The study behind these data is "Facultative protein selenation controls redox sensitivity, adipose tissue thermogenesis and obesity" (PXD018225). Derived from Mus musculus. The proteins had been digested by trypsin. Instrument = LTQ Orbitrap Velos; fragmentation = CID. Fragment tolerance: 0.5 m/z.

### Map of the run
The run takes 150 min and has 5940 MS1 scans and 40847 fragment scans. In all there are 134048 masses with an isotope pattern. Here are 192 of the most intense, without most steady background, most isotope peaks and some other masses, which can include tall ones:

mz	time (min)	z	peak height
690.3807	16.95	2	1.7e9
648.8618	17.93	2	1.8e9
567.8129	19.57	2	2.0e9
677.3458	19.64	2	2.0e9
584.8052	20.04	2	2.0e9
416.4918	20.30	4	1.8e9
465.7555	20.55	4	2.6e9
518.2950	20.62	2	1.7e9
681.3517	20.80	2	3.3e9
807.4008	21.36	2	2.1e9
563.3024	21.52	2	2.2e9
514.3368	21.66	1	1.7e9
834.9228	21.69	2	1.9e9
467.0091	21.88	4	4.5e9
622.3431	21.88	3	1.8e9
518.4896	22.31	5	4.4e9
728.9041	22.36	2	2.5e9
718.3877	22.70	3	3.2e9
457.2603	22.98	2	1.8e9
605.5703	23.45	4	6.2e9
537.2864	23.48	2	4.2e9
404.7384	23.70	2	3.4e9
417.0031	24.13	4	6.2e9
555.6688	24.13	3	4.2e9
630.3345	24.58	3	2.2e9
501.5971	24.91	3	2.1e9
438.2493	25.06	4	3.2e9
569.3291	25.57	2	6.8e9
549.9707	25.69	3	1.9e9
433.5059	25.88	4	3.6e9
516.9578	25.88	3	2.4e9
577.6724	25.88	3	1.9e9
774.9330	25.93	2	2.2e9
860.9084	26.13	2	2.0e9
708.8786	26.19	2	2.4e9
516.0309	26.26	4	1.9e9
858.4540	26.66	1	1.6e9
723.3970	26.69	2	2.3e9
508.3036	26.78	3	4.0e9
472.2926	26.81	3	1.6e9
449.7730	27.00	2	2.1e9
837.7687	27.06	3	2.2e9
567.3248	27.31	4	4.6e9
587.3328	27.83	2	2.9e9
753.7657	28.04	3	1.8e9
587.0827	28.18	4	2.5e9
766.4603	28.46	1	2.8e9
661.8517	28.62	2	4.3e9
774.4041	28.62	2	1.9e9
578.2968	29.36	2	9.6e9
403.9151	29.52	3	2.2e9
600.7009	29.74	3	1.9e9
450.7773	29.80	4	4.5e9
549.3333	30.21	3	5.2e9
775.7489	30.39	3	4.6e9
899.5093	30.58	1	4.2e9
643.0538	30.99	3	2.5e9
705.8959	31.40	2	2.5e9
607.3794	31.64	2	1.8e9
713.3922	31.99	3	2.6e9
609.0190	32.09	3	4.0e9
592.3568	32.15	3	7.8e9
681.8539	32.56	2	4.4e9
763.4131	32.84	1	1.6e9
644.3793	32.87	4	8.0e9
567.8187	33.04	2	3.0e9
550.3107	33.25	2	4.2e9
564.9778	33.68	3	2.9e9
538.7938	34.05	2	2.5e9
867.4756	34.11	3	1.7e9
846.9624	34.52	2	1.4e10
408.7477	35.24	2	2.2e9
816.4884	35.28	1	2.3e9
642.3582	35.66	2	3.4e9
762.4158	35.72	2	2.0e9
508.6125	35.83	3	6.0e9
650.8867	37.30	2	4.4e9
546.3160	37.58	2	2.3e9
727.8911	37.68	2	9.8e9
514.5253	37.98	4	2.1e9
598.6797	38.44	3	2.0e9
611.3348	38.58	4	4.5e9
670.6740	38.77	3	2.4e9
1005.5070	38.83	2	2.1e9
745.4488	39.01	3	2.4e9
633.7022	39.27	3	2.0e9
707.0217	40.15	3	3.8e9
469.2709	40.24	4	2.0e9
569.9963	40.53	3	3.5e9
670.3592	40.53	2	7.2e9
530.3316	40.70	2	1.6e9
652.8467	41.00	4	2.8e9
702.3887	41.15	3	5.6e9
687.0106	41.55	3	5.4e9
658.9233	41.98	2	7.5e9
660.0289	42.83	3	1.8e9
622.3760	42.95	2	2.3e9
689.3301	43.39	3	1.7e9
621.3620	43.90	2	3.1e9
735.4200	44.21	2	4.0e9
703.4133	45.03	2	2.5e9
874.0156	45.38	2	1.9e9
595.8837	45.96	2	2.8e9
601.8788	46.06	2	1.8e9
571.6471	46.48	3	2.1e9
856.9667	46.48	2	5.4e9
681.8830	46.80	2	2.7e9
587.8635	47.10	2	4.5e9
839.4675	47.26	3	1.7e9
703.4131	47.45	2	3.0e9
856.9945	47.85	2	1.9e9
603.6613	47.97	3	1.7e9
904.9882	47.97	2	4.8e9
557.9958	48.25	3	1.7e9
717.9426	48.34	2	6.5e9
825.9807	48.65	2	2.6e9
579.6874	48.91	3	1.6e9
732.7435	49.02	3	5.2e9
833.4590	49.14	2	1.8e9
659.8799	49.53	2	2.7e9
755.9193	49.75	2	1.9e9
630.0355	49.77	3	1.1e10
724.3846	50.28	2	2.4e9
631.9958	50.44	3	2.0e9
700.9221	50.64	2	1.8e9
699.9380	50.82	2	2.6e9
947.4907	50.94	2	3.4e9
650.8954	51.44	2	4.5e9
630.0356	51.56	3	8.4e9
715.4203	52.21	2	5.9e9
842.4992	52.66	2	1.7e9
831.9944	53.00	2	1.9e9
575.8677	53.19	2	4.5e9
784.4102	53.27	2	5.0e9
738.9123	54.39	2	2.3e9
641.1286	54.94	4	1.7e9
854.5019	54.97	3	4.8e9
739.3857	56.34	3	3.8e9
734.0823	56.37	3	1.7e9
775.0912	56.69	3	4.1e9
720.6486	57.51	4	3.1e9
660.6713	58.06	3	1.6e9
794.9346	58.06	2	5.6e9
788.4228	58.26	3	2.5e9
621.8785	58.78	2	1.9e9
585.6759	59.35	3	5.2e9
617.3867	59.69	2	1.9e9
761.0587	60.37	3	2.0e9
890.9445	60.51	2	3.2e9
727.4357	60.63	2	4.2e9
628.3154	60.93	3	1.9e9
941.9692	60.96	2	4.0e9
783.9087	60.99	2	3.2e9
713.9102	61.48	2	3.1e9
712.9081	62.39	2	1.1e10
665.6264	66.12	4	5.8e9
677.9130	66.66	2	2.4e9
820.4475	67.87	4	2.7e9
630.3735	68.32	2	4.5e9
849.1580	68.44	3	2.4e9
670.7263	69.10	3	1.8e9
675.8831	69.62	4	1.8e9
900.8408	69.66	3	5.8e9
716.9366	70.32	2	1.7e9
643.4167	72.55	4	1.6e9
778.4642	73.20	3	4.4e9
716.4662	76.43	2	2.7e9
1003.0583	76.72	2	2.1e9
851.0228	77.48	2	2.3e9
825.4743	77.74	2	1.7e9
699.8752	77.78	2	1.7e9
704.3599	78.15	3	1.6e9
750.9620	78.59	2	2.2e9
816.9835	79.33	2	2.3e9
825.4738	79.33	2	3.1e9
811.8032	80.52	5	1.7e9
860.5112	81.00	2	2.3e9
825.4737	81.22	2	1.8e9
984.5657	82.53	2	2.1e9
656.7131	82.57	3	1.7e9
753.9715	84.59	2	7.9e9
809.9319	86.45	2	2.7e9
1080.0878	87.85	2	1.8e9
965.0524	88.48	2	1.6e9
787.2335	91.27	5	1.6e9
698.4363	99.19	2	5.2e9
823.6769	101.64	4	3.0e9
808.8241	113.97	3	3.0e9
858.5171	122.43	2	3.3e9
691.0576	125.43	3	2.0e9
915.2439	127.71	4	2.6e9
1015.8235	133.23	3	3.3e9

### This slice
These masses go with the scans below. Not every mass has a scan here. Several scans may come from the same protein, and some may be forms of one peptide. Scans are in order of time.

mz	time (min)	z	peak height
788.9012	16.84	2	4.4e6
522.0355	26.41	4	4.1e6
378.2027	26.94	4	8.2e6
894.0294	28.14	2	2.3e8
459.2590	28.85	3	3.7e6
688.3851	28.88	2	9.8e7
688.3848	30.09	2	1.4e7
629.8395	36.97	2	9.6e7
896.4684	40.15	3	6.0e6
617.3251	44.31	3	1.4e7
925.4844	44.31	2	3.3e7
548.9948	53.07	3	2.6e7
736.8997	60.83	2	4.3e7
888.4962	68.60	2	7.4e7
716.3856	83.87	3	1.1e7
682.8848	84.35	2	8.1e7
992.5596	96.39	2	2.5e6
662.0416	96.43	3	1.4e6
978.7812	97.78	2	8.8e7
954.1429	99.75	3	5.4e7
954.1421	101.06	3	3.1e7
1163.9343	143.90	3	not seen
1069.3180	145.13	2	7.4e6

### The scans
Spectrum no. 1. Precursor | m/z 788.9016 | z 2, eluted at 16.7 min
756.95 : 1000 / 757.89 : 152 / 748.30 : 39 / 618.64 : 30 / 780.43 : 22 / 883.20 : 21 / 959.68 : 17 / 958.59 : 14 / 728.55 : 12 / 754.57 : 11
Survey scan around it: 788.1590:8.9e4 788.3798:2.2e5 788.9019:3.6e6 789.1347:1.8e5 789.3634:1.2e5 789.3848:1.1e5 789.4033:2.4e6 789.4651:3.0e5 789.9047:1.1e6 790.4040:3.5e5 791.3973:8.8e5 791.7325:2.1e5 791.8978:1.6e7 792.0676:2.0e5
Top candidate: [TMT6plex]-QQQGGM[Oxidation]INWNR, 60%
Peak identities: nothing assigned

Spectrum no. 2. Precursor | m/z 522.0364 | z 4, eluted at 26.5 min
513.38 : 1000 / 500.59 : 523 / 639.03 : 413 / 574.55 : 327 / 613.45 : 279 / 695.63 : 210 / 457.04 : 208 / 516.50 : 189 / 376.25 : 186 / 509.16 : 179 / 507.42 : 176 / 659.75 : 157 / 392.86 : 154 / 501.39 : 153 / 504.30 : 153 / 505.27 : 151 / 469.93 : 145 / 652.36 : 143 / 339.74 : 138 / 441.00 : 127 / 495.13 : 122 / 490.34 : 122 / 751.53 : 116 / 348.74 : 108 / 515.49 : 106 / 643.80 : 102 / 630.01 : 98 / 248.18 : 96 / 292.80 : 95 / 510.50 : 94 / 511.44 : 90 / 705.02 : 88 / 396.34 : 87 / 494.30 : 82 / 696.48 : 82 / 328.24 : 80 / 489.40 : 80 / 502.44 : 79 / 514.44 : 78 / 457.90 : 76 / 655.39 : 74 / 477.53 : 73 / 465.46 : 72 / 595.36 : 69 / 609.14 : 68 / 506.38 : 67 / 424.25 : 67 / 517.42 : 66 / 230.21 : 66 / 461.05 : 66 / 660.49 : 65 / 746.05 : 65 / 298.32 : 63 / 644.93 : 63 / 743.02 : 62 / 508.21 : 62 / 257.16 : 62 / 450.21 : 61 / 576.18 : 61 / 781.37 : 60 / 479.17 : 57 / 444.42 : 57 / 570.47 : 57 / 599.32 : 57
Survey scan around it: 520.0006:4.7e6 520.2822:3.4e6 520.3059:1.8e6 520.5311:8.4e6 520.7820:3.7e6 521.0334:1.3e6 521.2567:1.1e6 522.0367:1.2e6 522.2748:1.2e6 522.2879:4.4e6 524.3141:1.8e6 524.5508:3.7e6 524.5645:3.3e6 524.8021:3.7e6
Top candidate: [TMT6plex]-GHNGTIEFTSLDAHK[TMT6plex], 99%
Peak identities:
- y(3)^2, 292.80
- b(5)^2, 348.74
- y(1), 376.25
- b(2), 424.25
- b(7)^2, 469.93
- y(7)^2, 500.59
- y(2), 513.38
- y(2) isotope, 514.44
- y(8)^2, 574.55
- b(4), 595.36
- y(9)^2, 639.03
- y(10)^2, 695.63
- y(11)^2, 746.05
- b(12)^2, 751.53

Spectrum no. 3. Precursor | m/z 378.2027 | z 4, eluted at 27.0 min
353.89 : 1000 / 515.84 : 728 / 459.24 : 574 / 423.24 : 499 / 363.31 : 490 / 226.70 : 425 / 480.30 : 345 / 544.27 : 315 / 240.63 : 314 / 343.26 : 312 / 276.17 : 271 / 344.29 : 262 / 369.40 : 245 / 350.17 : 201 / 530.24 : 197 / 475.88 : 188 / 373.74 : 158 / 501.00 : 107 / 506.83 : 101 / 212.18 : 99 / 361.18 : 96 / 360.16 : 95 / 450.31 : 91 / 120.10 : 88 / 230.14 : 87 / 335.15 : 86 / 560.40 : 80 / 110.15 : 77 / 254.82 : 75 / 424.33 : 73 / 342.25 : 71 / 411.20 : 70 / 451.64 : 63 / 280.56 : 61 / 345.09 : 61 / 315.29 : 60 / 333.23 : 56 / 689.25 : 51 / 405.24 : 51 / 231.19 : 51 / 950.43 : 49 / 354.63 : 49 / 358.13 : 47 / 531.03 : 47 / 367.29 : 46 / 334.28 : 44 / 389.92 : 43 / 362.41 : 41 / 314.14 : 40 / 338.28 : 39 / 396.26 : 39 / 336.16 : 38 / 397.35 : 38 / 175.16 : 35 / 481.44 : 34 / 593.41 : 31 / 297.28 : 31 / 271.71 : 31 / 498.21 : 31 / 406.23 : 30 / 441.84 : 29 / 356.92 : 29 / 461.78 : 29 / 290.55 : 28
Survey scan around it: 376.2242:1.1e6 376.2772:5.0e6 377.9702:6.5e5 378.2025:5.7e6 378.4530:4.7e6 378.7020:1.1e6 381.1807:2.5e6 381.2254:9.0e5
Top candidate: [TMT6plex]-LHIC[Nethylmaleimide]EHFTR, 99%
Peak identities:
- immonium H, 110.15
- immonium F, 120.10
- y(1), 175.16
- y(3)^2, 212.18
- b(2)^2, 240.63
- y(2), 276.17
- y(4)^2, 280.56
- a(1), 315.29
- b(1), 343.26
- b(6)^3, 363.31
- precursor-H2O^4, 373.74
- y(3)-H2O, 405.24
- b(4)^2, 411.20
- y(3), 423.24
- y(3) isotope, 424.33
- y(6)-H2O^2, 450.31
- y(6)^2, 459.24
- b(5)^2, 475.88
- b(2), 480.30
- b(2) isotope, 481.44
- y(7)-H2O^2, 506.83
- y(7)^2, 515.84
- b(6)^2, 544.27
- y(4), 560.40
- b(3), 593.41
- y(5), 689.25
- b(5), 950.43

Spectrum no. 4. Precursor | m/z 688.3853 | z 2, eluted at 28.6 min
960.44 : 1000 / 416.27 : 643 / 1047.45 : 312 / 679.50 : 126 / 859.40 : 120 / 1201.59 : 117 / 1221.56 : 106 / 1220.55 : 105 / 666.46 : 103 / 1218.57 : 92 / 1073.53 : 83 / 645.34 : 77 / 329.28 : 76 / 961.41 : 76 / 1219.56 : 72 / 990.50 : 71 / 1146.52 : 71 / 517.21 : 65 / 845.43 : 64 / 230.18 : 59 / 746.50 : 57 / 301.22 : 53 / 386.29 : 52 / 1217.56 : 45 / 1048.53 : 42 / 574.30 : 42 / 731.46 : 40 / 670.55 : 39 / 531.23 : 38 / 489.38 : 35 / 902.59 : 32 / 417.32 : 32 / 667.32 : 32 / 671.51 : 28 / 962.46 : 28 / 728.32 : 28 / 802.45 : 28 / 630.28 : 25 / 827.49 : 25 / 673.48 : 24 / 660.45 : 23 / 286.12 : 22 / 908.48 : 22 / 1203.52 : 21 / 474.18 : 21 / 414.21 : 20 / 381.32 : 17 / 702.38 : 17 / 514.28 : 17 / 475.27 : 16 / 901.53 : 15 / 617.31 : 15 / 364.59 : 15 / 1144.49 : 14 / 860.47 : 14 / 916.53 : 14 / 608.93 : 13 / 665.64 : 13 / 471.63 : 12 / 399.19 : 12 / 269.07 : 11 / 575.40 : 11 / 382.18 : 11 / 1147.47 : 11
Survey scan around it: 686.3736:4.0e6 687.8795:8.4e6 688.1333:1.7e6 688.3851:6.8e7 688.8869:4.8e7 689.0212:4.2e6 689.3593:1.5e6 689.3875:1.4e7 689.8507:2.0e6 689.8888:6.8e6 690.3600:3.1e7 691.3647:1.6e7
Top candidate: [TMT6plex]-VGMGATVDIQR, 99%
Peak identities:
- y(2)-NH3, 286.12
- a(1), 301.22
- b(1), 329.28
- b(2), 386.29
- y(3), 416.27
- y(3) isotope, 417.32
- a(3), 489.38
- b(3), 517.21
- y(4), 531.23
- b(4), 574.30
- b(4) isotope, 575.40
- y(5), 630.28
- b(5), 645.34
- precursor-H2O^2, 679.50
- b(6)-H2O, 728.32
- y(6), 731.46
- b(6), 746.50
- y(7), 802.45
- b(7)-H2O, 827.49
- b(7), 845.43
- y(8), 859.40
- y(8) isotope, 860.47
- b(8), 960.44
- b(8) isotope, 961.41
- y(9), 990.50
- y(10), 1047.45
- y(10) isotope, 1048.53
- b(9), 1073.53
- b(10), 1201.59

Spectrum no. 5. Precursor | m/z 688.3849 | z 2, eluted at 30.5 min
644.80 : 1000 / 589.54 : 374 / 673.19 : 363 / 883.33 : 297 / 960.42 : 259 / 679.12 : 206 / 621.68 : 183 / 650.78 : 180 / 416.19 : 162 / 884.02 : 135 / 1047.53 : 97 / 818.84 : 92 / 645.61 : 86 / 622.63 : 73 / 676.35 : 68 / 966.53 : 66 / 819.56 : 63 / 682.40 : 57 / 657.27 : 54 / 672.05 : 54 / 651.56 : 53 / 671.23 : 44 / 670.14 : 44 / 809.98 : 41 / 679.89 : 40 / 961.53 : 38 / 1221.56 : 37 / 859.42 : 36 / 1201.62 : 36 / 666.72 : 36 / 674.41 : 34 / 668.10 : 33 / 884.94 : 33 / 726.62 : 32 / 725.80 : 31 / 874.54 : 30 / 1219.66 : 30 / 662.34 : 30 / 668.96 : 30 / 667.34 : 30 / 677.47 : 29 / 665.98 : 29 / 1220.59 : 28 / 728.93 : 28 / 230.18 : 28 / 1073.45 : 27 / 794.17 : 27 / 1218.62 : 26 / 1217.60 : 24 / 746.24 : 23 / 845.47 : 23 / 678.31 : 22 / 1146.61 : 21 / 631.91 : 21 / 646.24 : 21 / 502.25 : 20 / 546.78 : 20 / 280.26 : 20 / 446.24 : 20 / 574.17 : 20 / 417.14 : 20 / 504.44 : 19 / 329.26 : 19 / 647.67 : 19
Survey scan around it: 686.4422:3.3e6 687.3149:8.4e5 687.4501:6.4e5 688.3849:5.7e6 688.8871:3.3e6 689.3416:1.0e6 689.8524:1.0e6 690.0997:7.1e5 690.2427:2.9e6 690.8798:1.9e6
The same precursor as scan 4, but 2 min later. The peaks in common include that scan's b(6), b(7), b(8), b(9), b(10), y(3), y(8) and y(10).
Top candidate: [TMT6plex]-VGMGATVDIQR, 99%
Peak identities:
- b(1), 329.26
- y(3), 416.19
- y(3) isotope, 417.14
- precursor-H2O^2, 679.12
- b(6), 746.24
- b(7), 845.47
- y(8), 859.42
- b(8), 960.42
- b(8) isotope, 961.53
- y(10), 1047.53
- b(9), 1073.45
- b(10), 1201.62

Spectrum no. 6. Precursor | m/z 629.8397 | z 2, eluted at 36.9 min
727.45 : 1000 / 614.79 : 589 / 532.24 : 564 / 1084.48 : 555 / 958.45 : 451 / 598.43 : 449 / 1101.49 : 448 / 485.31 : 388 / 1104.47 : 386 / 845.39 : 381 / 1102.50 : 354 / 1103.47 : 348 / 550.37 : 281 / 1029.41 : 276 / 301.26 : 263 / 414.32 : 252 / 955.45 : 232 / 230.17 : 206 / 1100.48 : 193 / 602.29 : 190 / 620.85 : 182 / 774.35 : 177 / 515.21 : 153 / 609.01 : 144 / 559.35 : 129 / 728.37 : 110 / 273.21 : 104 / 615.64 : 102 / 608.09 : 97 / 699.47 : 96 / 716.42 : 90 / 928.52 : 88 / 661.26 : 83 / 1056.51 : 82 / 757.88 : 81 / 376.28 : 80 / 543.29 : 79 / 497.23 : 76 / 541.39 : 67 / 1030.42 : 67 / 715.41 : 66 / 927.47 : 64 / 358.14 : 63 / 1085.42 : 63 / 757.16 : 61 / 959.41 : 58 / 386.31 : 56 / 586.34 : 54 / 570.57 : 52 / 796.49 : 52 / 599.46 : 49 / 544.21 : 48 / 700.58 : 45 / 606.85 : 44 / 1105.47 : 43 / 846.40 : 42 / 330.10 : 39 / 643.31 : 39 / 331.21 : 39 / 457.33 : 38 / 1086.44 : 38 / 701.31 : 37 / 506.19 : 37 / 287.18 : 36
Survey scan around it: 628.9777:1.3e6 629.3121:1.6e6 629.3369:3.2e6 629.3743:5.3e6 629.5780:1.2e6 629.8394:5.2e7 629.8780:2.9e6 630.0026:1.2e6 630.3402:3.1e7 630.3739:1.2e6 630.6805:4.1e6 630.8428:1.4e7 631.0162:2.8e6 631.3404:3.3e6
Top candidate: [TMT6plex]-ALALEC[Nethylmaleimide]ER, 99%
Peak identities:
- a(1), 273.21
- y(2)-NH3, 287.18
- b(1), 301.26
- a(2), 386.31
- b(2), 414.32
- a(3), 457.33
- b(3), 485.31
- y(3)-NH3, 515.21
- y(3), 532.24
- b(4), 598.43
- b(4) isotope, 599.46
- precursor-H2O^2, 620.85
- y(4)-H2O, 643.31
- y(4), 661.26
- a(5), 699.47
- b(5), 727.45
- b(5) isotope, 728.37
- y(5), 774.35
- y(6), 845.39
- y(6) isotope, 846.40
- a(6), 927.47
- b(6), 955.45
- y(7), 958.45
- y(7) isotope, 959.41
- b(7), 1084.48
- b(7) isotope, 1085.42

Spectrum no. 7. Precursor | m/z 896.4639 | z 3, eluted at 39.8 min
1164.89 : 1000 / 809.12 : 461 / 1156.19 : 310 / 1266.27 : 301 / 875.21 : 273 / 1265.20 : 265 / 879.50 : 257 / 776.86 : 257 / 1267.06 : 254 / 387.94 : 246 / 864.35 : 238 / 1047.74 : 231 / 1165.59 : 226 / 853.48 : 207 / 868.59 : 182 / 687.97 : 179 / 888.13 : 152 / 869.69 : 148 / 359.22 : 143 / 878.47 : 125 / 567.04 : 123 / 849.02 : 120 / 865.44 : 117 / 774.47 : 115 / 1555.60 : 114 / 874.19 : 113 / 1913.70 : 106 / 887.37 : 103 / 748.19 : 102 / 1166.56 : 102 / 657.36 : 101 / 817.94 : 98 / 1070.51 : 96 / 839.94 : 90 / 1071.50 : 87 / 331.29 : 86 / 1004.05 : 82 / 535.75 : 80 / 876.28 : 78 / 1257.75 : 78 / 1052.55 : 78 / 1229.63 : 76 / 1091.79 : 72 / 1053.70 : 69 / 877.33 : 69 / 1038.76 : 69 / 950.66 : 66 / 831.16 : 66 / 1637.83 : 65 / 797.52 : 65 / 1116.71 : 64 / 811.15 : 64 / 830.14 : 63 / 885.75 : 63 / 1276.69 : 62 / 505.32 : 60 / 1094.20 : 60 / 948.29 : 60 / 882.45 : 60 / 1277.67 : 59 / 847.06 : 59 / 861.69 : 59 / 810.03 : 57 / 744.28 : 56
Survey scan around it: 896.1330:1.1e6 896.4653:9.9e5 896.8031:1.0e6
Top candidate: [TMT6plex]-EPHSFQDLEIENEDLREK[TMT6plex] as its M+1 isotope, 80%
Peak identities:
- a(1) or y(3)^2, 331.29
- b(1), 359.22
- y(4)^2, 387.94
- y(2), 505.32
- b(7)^2, 535.75
- y(7)^2, 567.04
- y(9)^2, 687.97
- y(4), 774.47
- y(17)^3, 776.86
- y(11)^2, 809.12
- y(14)^2, 1004.05
- y(15)-H2O^2, 1038.76
- y(15)^2, 1047.74
- b(7)-H2O, 1052.55
- b(7), 1070.51
- b(16)^2, 1091.79
- b(17)^2, 1156.19
- y(17)^2, 1164.89
- b(8)-H2O, 1165.59
- b(8)-H2O isotope, 1166.56

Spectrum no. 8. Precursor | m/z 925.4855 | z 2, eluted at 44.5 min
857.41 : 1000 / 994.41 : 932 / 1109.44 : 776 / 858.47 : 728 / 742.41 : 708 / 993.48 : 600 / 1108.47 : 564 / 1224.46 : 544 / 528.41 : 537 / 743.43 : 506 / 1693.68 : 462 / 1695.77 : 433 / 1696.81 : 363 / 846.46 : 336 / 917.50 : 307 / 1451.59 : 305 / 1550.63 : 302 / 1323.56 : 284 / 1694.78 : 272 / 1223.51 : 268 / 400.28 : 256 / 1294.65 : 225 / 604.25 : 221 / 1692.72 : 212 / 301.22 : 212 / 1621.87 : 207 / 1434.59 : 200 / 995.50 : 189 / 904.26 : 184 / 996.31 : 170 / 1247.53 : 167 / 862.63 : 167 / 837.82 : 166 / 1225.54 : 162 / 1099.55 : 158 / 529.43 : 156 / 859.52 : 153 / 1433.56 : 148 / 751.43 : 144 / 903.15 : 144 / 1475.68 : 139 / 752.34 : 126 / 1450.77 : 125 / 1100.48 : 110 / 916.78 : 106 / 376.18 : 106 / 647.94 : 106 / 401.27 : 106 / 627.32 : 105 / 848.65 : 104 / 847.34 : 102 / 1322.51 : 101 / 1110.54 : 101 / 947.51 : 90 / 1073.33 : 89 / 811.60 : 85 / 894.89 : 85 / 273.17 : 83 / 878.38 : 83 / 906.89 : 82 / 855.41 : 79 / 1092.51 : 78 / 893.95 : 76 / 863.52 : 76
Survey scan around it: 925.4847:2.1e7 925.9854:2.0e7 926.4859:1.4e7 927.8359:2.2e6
Top candidate: [TMT6plex]-AVQVDDNQFC[Nethylmaleimide]K[TMT6plex], 99%
Peak identities:
- a(1), 273.17
- b(1), 301.22
- y(1), 376.18
- b(2), 400.28
- b(3), 528.41
- b(3) isotope, 529.43
- y(2), 604.25
- b(4), 627.32
- b(5), 742.41
- y(3), 751.43
- b(6), 857.41
- precursor-H2O^2, 916.78
- y(5), 993.48
- b(8), 1099.55
- b(8) isotope, 1100.48
- y(6), 1108.47
- y(7), 1223.51
- y(8), 1322.51
- y(9)-NH3, 1433.56
- y(9), 1450.77

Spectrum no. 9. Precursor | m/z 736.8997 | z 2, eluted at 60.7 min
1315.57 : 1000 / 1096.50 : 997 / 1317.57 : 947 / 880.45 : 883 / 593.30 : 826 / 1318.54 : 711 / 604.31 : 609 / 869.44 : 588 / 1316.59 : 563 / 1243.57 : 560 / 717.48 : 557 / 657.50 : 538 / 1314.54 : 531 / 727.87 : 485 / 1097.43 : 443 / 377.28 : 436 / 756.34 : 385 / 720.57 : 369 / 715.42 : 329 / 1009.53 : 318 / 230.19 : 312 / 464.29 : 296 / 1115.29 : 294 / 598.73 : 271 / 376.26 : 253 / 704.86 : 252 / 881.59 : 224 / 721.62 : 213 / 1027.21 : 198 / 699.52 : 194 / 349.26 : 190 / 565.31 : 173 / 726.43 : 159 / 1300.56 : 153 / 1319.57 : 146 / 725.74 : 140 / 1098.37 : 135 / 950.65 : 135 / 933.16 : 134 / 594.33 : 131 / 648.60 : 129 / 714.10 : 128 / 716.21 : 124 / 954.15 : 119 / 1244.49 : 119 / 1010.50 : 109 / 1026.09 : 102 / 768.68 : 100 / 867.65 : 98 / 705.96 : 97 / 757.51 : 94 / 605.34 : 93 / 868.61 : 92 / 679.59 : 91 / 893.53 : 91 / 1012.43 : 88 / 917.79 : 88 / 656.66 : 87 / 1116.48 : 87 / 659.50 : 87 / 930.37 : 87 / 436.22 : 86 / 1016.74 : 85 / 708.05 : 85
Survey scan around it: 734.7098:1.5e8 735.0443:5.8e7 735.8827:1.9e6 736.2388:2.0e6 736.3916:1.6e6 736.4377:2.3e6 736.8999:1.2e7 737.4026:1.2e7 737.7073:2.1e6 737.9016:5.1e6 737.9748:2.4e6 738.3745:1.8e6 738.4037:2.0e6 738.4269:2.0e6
Top candidate: [TMT6plex]-FSEYLC[Nethylmaleimide]K[TMT6plex], 99%
Peak identities:
- a(1), 349.26
- y(1), 376.26
- b(1), 377.28
- a(2), 436.22
- b(2), 464.29
- a(3), 565.31
- b(3), 593.30
- b(3) isotope, 594.33
- y(2), 604.31
- y(2) isotope, 605.34
- y(3), 717.48
- precursor-H2O^2, 727.87
- b(4), 756.34
- b(4) isotope, 757.51
- b(5), 869.44
- y(4), 880.45
- y(4) isotope, 881.59
- y(5), 1009.53
- y(5) isotope, 1010.50
- y(6), 1096.50

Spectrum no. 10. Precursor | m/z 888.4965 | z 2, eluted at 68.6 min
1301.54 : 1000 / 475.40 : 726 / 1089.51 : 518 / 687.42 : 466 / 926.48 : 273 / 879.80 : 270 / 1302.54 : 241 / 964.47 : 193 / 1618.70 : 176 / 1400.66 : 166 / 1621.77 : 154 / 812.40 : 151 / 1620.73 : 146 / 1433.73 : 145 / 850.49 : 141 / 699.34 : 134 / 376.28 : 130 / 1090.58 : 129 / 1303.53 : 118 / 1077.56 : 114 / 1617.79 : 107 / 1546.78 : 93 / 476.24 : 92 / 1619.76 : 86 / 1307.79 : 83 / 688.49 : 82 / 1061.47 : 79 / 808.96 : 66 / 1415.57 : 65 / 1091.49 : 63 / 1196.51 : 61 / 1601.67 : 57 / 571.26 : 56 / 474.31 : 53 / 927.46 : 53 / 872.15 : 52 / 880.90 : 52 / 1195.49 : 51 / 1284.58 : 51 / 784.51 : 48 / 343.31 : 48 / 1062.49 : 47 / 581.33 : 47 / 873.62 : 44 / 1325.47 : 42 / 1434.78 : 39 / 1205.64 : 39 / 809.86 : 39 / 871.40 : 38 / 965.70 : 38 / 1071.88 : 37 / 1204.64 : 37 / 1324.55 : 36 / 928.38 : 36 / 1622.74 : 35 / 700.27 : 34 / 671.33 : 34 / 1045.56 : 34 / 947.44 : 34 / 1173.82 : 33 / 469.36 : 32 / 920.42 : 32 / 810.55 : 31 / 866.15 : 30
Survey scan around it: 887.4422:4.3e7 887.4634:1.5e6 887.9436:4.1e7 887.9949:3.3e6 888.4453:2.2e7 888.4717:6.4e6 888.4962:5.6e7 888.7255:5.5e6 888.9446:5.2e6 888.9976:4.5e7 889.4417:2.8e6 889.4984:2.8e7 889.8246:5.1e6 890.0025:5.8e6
Top candidate: [TMT6plex]-LC[Nethylmaleimide]QLNYPDVK[TMT6plex], 99%
Peak identities:
- b(1), 343.31
- y(1), 376.28
- y(2), 475.40
- y(2) isotope, 476.24
- b(2), 571.26
- a(3), 671.33
- y(4), 687.42
- y(4) isotope, 688.49
- b(3), 699.34
- b(3) isotope, 700.27
- a(4), 784.51
- b(4), 812.40
- y(5), 850.49
- b(5), 926.48
- b(5) isotope, 927.46
- y(6)-NH3, 947.44
- y(6), 964.47
- a(6), 1061.47
- y(7), 1077.56
- b(6), 1089.51
- b(6) isotope, 1090.58
- y(8), 1205.64
- b(8)-NH3, 1284.58
- b(8), 1301.54
- b(8) isotope, 1302.54
- b(9), 1400.66
- y(9), 1433.73
- y(9) isotope, 1434.78

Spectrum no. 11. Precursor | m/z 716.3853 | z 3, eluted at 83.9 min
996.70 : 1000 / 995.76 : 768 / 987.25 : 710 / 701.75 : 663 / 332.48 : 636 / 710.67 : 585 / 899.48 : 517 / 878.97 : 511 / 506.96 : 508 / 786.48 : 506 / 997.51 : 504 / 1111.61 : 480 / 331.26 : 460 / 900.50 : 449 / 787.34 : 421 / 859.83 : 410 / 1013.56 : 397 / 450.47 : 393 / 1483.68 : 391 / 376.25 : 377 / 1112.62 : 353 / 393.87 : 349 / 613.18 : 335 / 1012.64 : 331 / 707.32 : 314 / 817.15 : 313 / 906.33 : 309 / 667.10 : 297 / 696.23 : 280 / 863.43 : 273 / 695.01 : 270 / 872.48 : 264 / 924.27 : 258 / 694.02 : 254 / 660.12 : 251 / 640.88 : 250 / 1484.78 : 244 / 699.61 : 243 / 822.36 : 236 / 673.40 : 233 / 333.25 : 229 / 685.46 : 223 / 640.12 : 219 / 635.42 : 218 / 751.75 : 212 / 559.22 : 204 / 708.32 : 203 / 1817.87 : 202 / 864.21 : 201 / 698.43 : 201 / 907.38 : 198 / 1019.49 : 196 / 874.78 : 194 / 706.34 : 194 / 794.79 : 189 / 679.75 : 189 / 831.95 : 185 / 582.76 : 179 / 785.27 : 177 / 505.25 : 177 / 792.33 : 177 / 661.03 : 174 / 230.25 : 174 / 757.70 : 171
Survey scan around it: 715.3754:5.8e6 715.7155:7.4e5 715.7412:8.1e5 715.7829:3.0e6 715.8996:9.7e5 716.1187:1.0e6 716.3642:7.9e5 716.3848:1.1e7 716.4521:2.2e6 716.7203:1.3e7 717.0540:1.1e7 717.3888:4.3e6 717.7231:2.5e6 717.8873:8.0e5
Top candidate: [TMT6plex]-AEENLLLVLGSDMSDRR, 99%
Peak identities:
- y(2), 331.26
- b(5)^2, 393.87
- b(7)^2, 506.96
- b(3), 559.22
- b(9)^2, 613.18
- b(4), 673.40
- precursor-H2O^3, 710.67
- b(5), 786.48
- y(14)^2, 794.79
- y(15)^2, 859.83
- b(6), 899.48
- y(16)^2, 924.27
- b(16)^2, 987.25
- b(7), 1012.64
- y(9)-NH3, 1019.49
- b(8), 1111.61
- b(8) isotope, 1112.62

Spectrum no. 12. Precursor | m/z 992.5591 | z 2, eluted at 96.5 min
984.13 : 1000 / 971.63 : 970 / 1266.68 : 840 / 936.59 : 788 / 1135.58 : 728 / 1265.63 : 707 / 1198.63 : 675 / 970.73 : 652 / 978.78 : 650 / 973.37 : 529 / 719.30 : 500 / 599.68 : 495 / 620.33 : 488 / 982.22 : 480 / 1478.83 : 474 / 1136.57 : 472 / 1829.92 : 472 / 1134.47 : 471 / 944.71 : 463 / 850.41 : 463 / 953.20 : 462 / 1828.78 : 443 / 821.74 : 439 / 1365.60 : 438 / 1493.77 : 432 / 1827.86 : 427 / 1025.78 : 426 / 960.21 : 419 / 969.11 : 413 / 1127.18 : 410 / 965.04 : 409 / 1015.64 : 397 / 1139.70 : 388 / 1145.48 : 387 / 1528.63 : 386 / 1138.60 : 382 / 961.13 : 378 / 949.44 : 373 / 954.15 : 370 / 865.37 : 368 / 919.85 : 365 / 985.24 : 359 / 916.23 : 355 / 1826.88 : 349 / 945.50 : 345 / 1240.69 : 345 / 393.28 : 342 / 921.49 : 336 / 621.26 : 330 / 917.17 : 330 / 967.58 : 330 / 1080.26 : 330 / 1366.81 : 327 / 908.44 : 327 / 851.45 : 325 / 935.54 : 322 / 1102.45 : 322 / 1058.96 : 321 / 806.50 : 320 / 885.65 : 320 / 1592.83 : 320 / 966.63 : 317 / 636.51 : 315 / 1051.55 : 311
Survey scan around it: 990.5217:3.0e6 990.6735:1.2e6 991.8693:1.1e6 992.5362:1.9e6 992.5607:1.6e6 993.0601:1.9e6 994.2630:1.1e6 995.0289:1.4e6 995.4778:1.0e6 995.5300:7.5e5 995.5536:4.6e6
Top candidate: [TMT6plex]-YVQVMGSGLLAEMK[TMT6plex], 90%
Peak identities:
- b(1), 393.28
- b(3), 620.33
- b(4), 719.30
- b(5), 850.41
- b(5) isotope, 851.45
- b(8), 1051.55
- y(9), 1134.47
- y(10), 1265.63

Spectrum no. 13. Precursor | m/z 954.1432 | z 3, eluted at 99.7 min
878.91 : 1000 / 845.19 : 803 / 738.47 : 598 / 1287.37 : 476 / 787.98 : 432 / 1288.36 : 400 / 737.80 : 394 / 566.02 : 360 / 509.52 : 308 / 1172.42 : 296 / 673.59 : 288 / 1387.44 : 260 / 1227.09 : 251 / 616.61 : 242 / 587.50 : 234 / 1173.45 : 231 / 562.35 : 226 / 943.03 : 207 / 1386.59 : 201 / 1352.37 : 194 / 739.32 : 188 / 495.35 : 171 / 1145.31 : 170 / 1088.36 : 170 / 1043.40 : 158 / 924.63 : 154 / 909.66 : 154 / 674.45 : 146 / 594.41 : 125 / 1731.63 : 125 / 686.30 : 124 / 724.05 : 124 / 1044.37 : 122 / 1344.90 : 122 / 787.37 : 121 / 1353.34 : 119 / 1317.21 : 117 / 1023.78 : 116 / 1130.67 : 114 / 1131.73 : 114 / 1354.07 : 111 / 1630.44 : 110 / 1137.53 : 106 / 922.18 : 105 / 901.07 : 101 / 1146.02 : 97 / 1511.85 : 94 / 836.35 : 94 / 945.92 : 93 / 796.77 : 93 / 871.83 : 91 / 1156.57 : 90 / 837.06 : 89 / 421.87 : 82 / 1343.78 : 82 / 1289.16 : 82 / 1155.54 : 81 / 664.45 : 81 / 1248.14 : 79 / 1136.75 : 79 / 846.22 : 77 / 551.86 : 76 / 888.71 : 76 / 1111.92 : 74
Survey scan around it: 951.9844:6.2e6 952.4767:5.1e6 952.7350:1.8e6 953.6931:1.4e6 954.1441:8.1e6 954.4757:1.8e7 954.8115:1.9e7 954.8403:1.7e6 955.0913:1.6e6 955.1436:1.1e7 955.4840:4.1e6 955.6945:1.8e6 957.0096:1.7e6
Top candidate: [TMT6plex]-K[TMT6plex]PWFLTNEVDEC[Nethylmaleimide]ENYFSR, 99%
Peak identities:
- b(4)^2, 509.52
- b(5)^2, 566.02
- b(1), 587.50
- b(6)^2, 616.61
- b(7)^2, 673.59
- y(5), 686.30
- b(8)^2, 737.80
- b(9)^2, 787.37
- b(10)^2, 845.19
- b(11)^2, 909.66
- y(14)^2, 922.18
- b(12)^2, 1023.78
- y(7), 1043.40
- y(7) isotope, 1044.37
- b(13)^2, 1088.36
- b(5), 1130.67
- y(17)^2, 1137.53
- b(14)^2, 1145.31
- y(8), 1172.42
- y(8) isotope, 1173.45
- b(15)^2, 1227.09
- y(9), 1287.37
- y(9) isotope, 1288.36
- b(17)^2, 1343.78
- y(10), 1386.59

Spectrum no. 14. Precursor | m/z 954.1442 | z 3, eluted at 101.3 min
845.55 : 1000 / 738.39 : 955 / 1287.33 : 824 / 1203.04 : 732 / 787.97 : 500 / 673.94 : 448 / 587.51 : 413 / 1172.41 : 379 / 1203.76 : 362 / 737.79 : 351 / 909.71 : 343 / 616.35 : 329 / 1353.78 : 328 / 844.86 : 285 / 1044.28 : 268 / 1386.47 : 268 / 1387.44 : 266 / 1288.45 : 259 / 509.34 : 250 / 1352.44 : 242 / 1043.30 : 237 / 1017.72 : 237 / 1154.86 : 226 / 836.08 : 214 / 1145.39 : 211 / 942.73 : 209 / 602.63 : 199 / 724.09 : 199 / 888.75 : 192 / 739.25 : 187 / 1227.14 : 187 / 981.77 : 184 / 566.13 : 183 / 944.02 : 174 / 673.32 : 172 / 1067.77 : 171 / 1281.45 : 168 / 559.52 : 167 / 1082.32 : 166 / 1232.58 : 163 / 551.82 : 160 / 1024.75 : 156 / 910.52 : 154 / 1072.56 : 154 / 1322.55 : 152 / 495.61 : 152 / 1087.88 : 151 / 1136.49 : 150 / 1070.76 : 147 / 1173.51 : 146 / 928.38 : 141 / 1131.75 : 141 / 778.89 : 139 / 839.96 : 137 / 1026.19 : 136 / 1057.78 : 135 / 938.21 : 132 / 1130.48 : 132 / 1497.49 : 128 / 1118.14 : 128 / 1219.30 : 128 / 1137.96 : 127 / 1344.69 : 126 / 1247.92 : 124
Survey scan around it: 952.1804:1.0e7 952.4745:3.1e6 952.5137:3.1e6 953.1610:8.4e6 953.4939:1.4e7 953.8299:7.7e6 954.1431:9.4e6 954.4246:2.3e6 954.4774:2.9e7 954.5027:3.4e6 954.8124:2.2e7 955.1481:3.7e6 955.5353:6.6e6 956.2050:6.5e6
The same precursor as scan 13, but 2 min later. Shared peaks include that scan's b(11)^2, b(13)^2, b(14)^2, y(7), y(8), y(9), y(10) and y(17)^2.
Top candidate: [TMT6plex]-K[TMT6plex]PWFLTNEVDEC[Nethylmaleimide]ENYFSR, 99%
Peak identities:
- b(4)^2, 509.34
- b(5)^2, 566.13
- b(1), 587.51
- b(6)^2, 616.35
- b(7)^2, 673.32
- b(8)^2, 738.39
- b(10)-H2O^2, 836.08
- b(10)^2, 844.86
- b(11)^2, 909.71
- b(4), 1017.72
- y(7), 1043.30
- b(13)^2, 1087.88
- b(5), 1130.48
- y(17)^2, 1137.96
- b(14)^2, 1145.39
- y(8), 1172.41
- y(8) isotope, 1173.51
- y(9), 1287.33
- y(9) isotope, 1288.45
- y(10), 1386.47
- y(10) isotope, 1387.44

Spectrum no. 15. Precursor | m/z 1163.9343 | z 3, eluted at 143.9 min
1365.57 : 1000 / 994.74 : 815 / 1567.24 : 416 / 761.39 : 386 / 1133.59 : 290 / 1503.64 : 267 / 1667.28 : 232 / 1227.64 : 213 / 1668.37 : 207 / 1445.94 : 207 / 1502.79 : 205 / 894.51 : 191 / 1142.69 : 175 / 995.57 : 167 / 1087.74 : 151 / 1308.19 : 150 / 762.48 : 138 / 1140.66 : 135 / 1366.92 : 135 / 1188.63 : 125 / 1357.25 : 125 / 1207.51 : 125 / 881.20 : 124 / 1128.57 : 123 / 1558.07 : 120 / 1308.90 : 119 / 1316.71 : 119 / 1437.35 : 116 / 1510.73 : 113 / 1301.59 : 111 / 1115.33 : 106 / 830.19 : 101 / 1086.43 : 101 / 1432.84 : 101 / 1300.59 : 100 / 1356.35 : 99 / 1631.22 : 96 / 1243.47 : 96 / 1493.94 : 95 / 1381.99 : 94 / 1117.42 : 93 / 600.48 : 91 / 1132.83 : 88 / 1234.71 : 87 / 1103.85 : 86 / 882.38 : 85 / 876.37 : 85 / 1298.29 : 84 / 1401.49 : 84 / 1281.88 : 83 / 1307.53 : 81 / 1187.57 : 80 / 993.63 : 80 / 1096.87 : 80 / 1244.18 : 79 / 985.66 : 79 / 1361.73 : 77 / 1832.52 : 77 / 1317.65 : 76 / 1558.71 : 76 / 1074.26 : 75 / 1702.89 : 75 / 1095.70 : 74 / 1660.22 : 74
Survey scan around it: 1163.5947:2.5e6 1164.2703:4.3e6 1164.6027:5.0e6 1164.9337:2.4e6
Top candidate: [TMT6plex]-QIEQMQSLISDAEERGEQALQDAWQK[TMT6plex], 99%
Peak identities:
- b(3), 600.48
- y(4), 761.39
- y(4) isotope, 762.48
- y(12)^2, 830.19
- y(5), 876.37
- y(13)^2, 894.51
- y(15)^2 or b(15)^2, 994.74
- b(17)^2, 1087.74
- y(17)^2, 1095.70
- b(18)-H2O^2, 1142.69
- b(8) or b(19)^2, 1187.57
- y(8), 1188.63
- b(20)-H2O^2, 1234.71
- b(9), 1300.59
- y(9), 1316.71
- y(9) isotope, 1317.65
- b(22)-H2O^2, 1356.35
- b(22)^2, 1365.57
- y(22)^2, 1381.99
- y(23)^2, 1445.94
- b(24)^2, 1493.94
- y(11) or b(11), 1502.79
- y(24)^2, 1510.73
- b(25)^2 or y(25)-H2O^2, 1558.07
- y(25)^2, 1567.24
- b(13), 1702.89

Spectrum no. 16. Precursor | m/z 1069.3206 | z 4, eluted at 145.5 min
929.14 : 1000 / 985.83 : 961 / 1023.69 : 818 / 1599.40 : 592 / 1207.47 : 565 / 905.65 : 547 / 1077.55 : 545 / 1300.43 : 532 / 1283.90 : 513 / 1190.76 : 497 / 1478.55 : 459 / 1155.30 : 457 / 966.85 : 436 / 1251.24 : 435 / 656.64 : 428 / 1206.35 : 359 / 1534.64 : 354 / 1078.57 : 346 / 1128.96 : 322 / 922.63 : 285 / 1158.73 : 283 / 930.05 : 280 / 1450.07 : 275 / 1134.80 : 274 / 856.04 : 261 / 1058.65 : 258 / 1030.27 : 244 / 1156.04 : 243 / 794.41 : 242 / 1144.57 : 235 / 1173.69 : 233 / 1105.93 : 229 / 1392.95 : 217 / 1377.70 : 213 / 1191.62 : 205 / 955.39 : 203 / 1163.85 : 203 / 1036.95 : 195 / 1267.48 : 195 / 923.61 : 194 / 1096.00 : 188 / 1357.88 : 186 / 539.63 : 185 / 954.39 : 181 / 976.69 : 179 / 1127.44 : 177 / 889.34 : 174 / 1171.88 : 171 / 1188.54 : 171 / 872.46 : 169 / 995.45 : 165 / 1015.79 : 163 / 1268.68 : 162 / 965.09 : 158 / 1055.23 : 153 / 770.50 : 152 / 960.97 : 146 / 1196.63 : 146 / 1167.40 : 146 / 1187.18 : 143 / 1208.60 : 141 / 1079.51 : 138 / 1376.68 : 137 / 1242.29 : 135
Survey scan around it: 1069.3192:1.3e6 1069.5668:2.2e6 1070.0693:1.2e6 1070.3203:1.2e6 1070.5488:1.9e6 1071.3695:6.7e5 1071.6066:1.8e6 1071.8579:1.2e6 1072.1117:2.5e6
Top candidate: [TMT6plex]-K[TMT6plex]GSPAQAGGVPEEEEDGLVAWFALGIEPGAAEEFK[TMT6plex] as its M+1 isotope, 85%; [TMT6plex]-K[TMT6plex]GSPAQ[Deamidated]AGGVPEEEEDGLVAWFALGIEPGAAEEFK[TMT6plex], 5%
Peak identities (first sequence):
- b(10)^2, 656.64
- y(8), 1077.55
- y(8) isotope, 1078.57
- b(18)^2, 1105.93
- b(19)^2 or b(8), 1155.30
- b(20)^2, 1190.76
- y(9), 1206.35
- b(21)^2, 1283.90
- y(11), 1376.68
- b(23)^2, 1392.95
- b(26)^2, 1534.64

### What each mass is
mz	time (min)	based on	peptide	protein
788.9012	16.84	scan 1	[TMT6plex]-QQQGGM[Oxidation]INWNR (uncertain)	Ubac2, if the peptide is right
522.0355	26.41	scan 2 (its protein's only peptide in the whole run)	[TMT6plex]-GHNGTIEFTSLDAHK[TMT6plex]	Vrk2 (rests on one peptide)
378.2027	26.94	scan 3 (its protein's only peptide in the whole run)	[TMT6plex]-LHIC[Nethylmaleimide]EHFTR	Zc3hav1 (rests on one peptide)
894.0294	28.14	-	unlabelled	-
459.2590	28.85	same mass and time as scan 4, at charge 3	[TMT6plex]-VGMGATVDIQR	Ubac2
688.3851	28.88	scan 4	[TMT6plex]-VGMGATVDIQR	Ubac2
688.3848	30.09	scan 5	[TMT6plex]-VGMGATVDIQR	Ubac2
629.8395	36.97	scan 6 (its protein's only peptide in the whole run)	[TMT6plex]-ALALEC[Nethylmaleimide]ER	Uaca (rests on one peptide)
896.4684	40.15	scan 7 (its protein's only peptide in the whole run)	[TMT6plex]-EPHSFQDLEIENEDLREK[TMT6plex] as its M+1 isotope (uncertain)	Uaca, if the peptide is right (rests on one peptide)
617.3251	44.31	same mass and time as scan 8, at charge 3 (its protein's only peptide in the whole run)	[TMT6plex]-AVQVDDNQFC[Nethylmaleimide]K[TMT6plex]	Sike1 (rests on one peptide)
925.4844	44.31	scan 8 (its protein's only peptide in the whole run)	[TMT6plex]-AVQVDDNQFC[Nethylmaleimide]K[TMT6plex]	Sike1 (rests on one peptide)
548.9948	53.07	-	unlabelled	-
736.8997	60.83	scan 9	[TMT6plex]-FSEYLC[Nethylmaleimide]K[TMT6plex]	Cog4
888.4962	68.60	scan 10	[TMT6plex]-LC[Nethylmaleimide]QLNYPDVK[TMT6plex]	Nudt12
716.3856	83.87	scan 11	[TMT6plex]-AEENLLLVLGSDMSDRR	Cog4
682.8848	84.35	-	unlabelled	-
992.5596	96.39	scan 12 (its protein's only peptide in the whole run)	[TMT6plex]-YVQVMGSGLLAEMK[TMT6plex]	Carmil1 (rests on one peptide)
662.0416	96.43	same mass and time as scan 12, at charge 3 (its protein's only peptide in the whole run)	[TMT6plex]-YVQVMGSGLLAEMK[TMT6plex]	Carmil1 (rests on one peptide)
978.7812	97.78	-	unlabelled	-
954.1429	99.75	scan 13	[TMT6plex]-K[TMT6plex]PWFLTNEVDEC[Nethylmaleimide]ENYFSR	Nudt12
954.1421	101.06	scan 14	[TMT6plex]-K[TMT6plex]PWFLTNEVDEC[Nethylmaleimide]ENYFSR	Nudt12
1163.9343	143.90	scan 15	[TMT6plex]-QIEQMQSLISDAEERGEQALQDAWQK[TMT6plex]	-
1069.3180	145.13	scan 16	[TMT6plex]-K[TMT6plex]GSPAQAGGVPEEEEDGLVAWFALGIEPGAAEEFK[TMT6plex] as its M+1 isotope	Nudt12

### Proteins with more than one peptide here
- Scans 9 and 11: 2 peptides of Conserved oligomeric Golgi complex subunit 4 (Cog4, Q8R1U1). These scans cover residues 235-241 and 247-263 of its 785 residues.
- Scans 10, 13, 14 and 16: 3 peptides of NAD-capped RNA hydrolase NUDT12 (Nudt12, Q9DCN1). These scans cover residues 106-123, 176-185 and 207-241 of its 462 residues.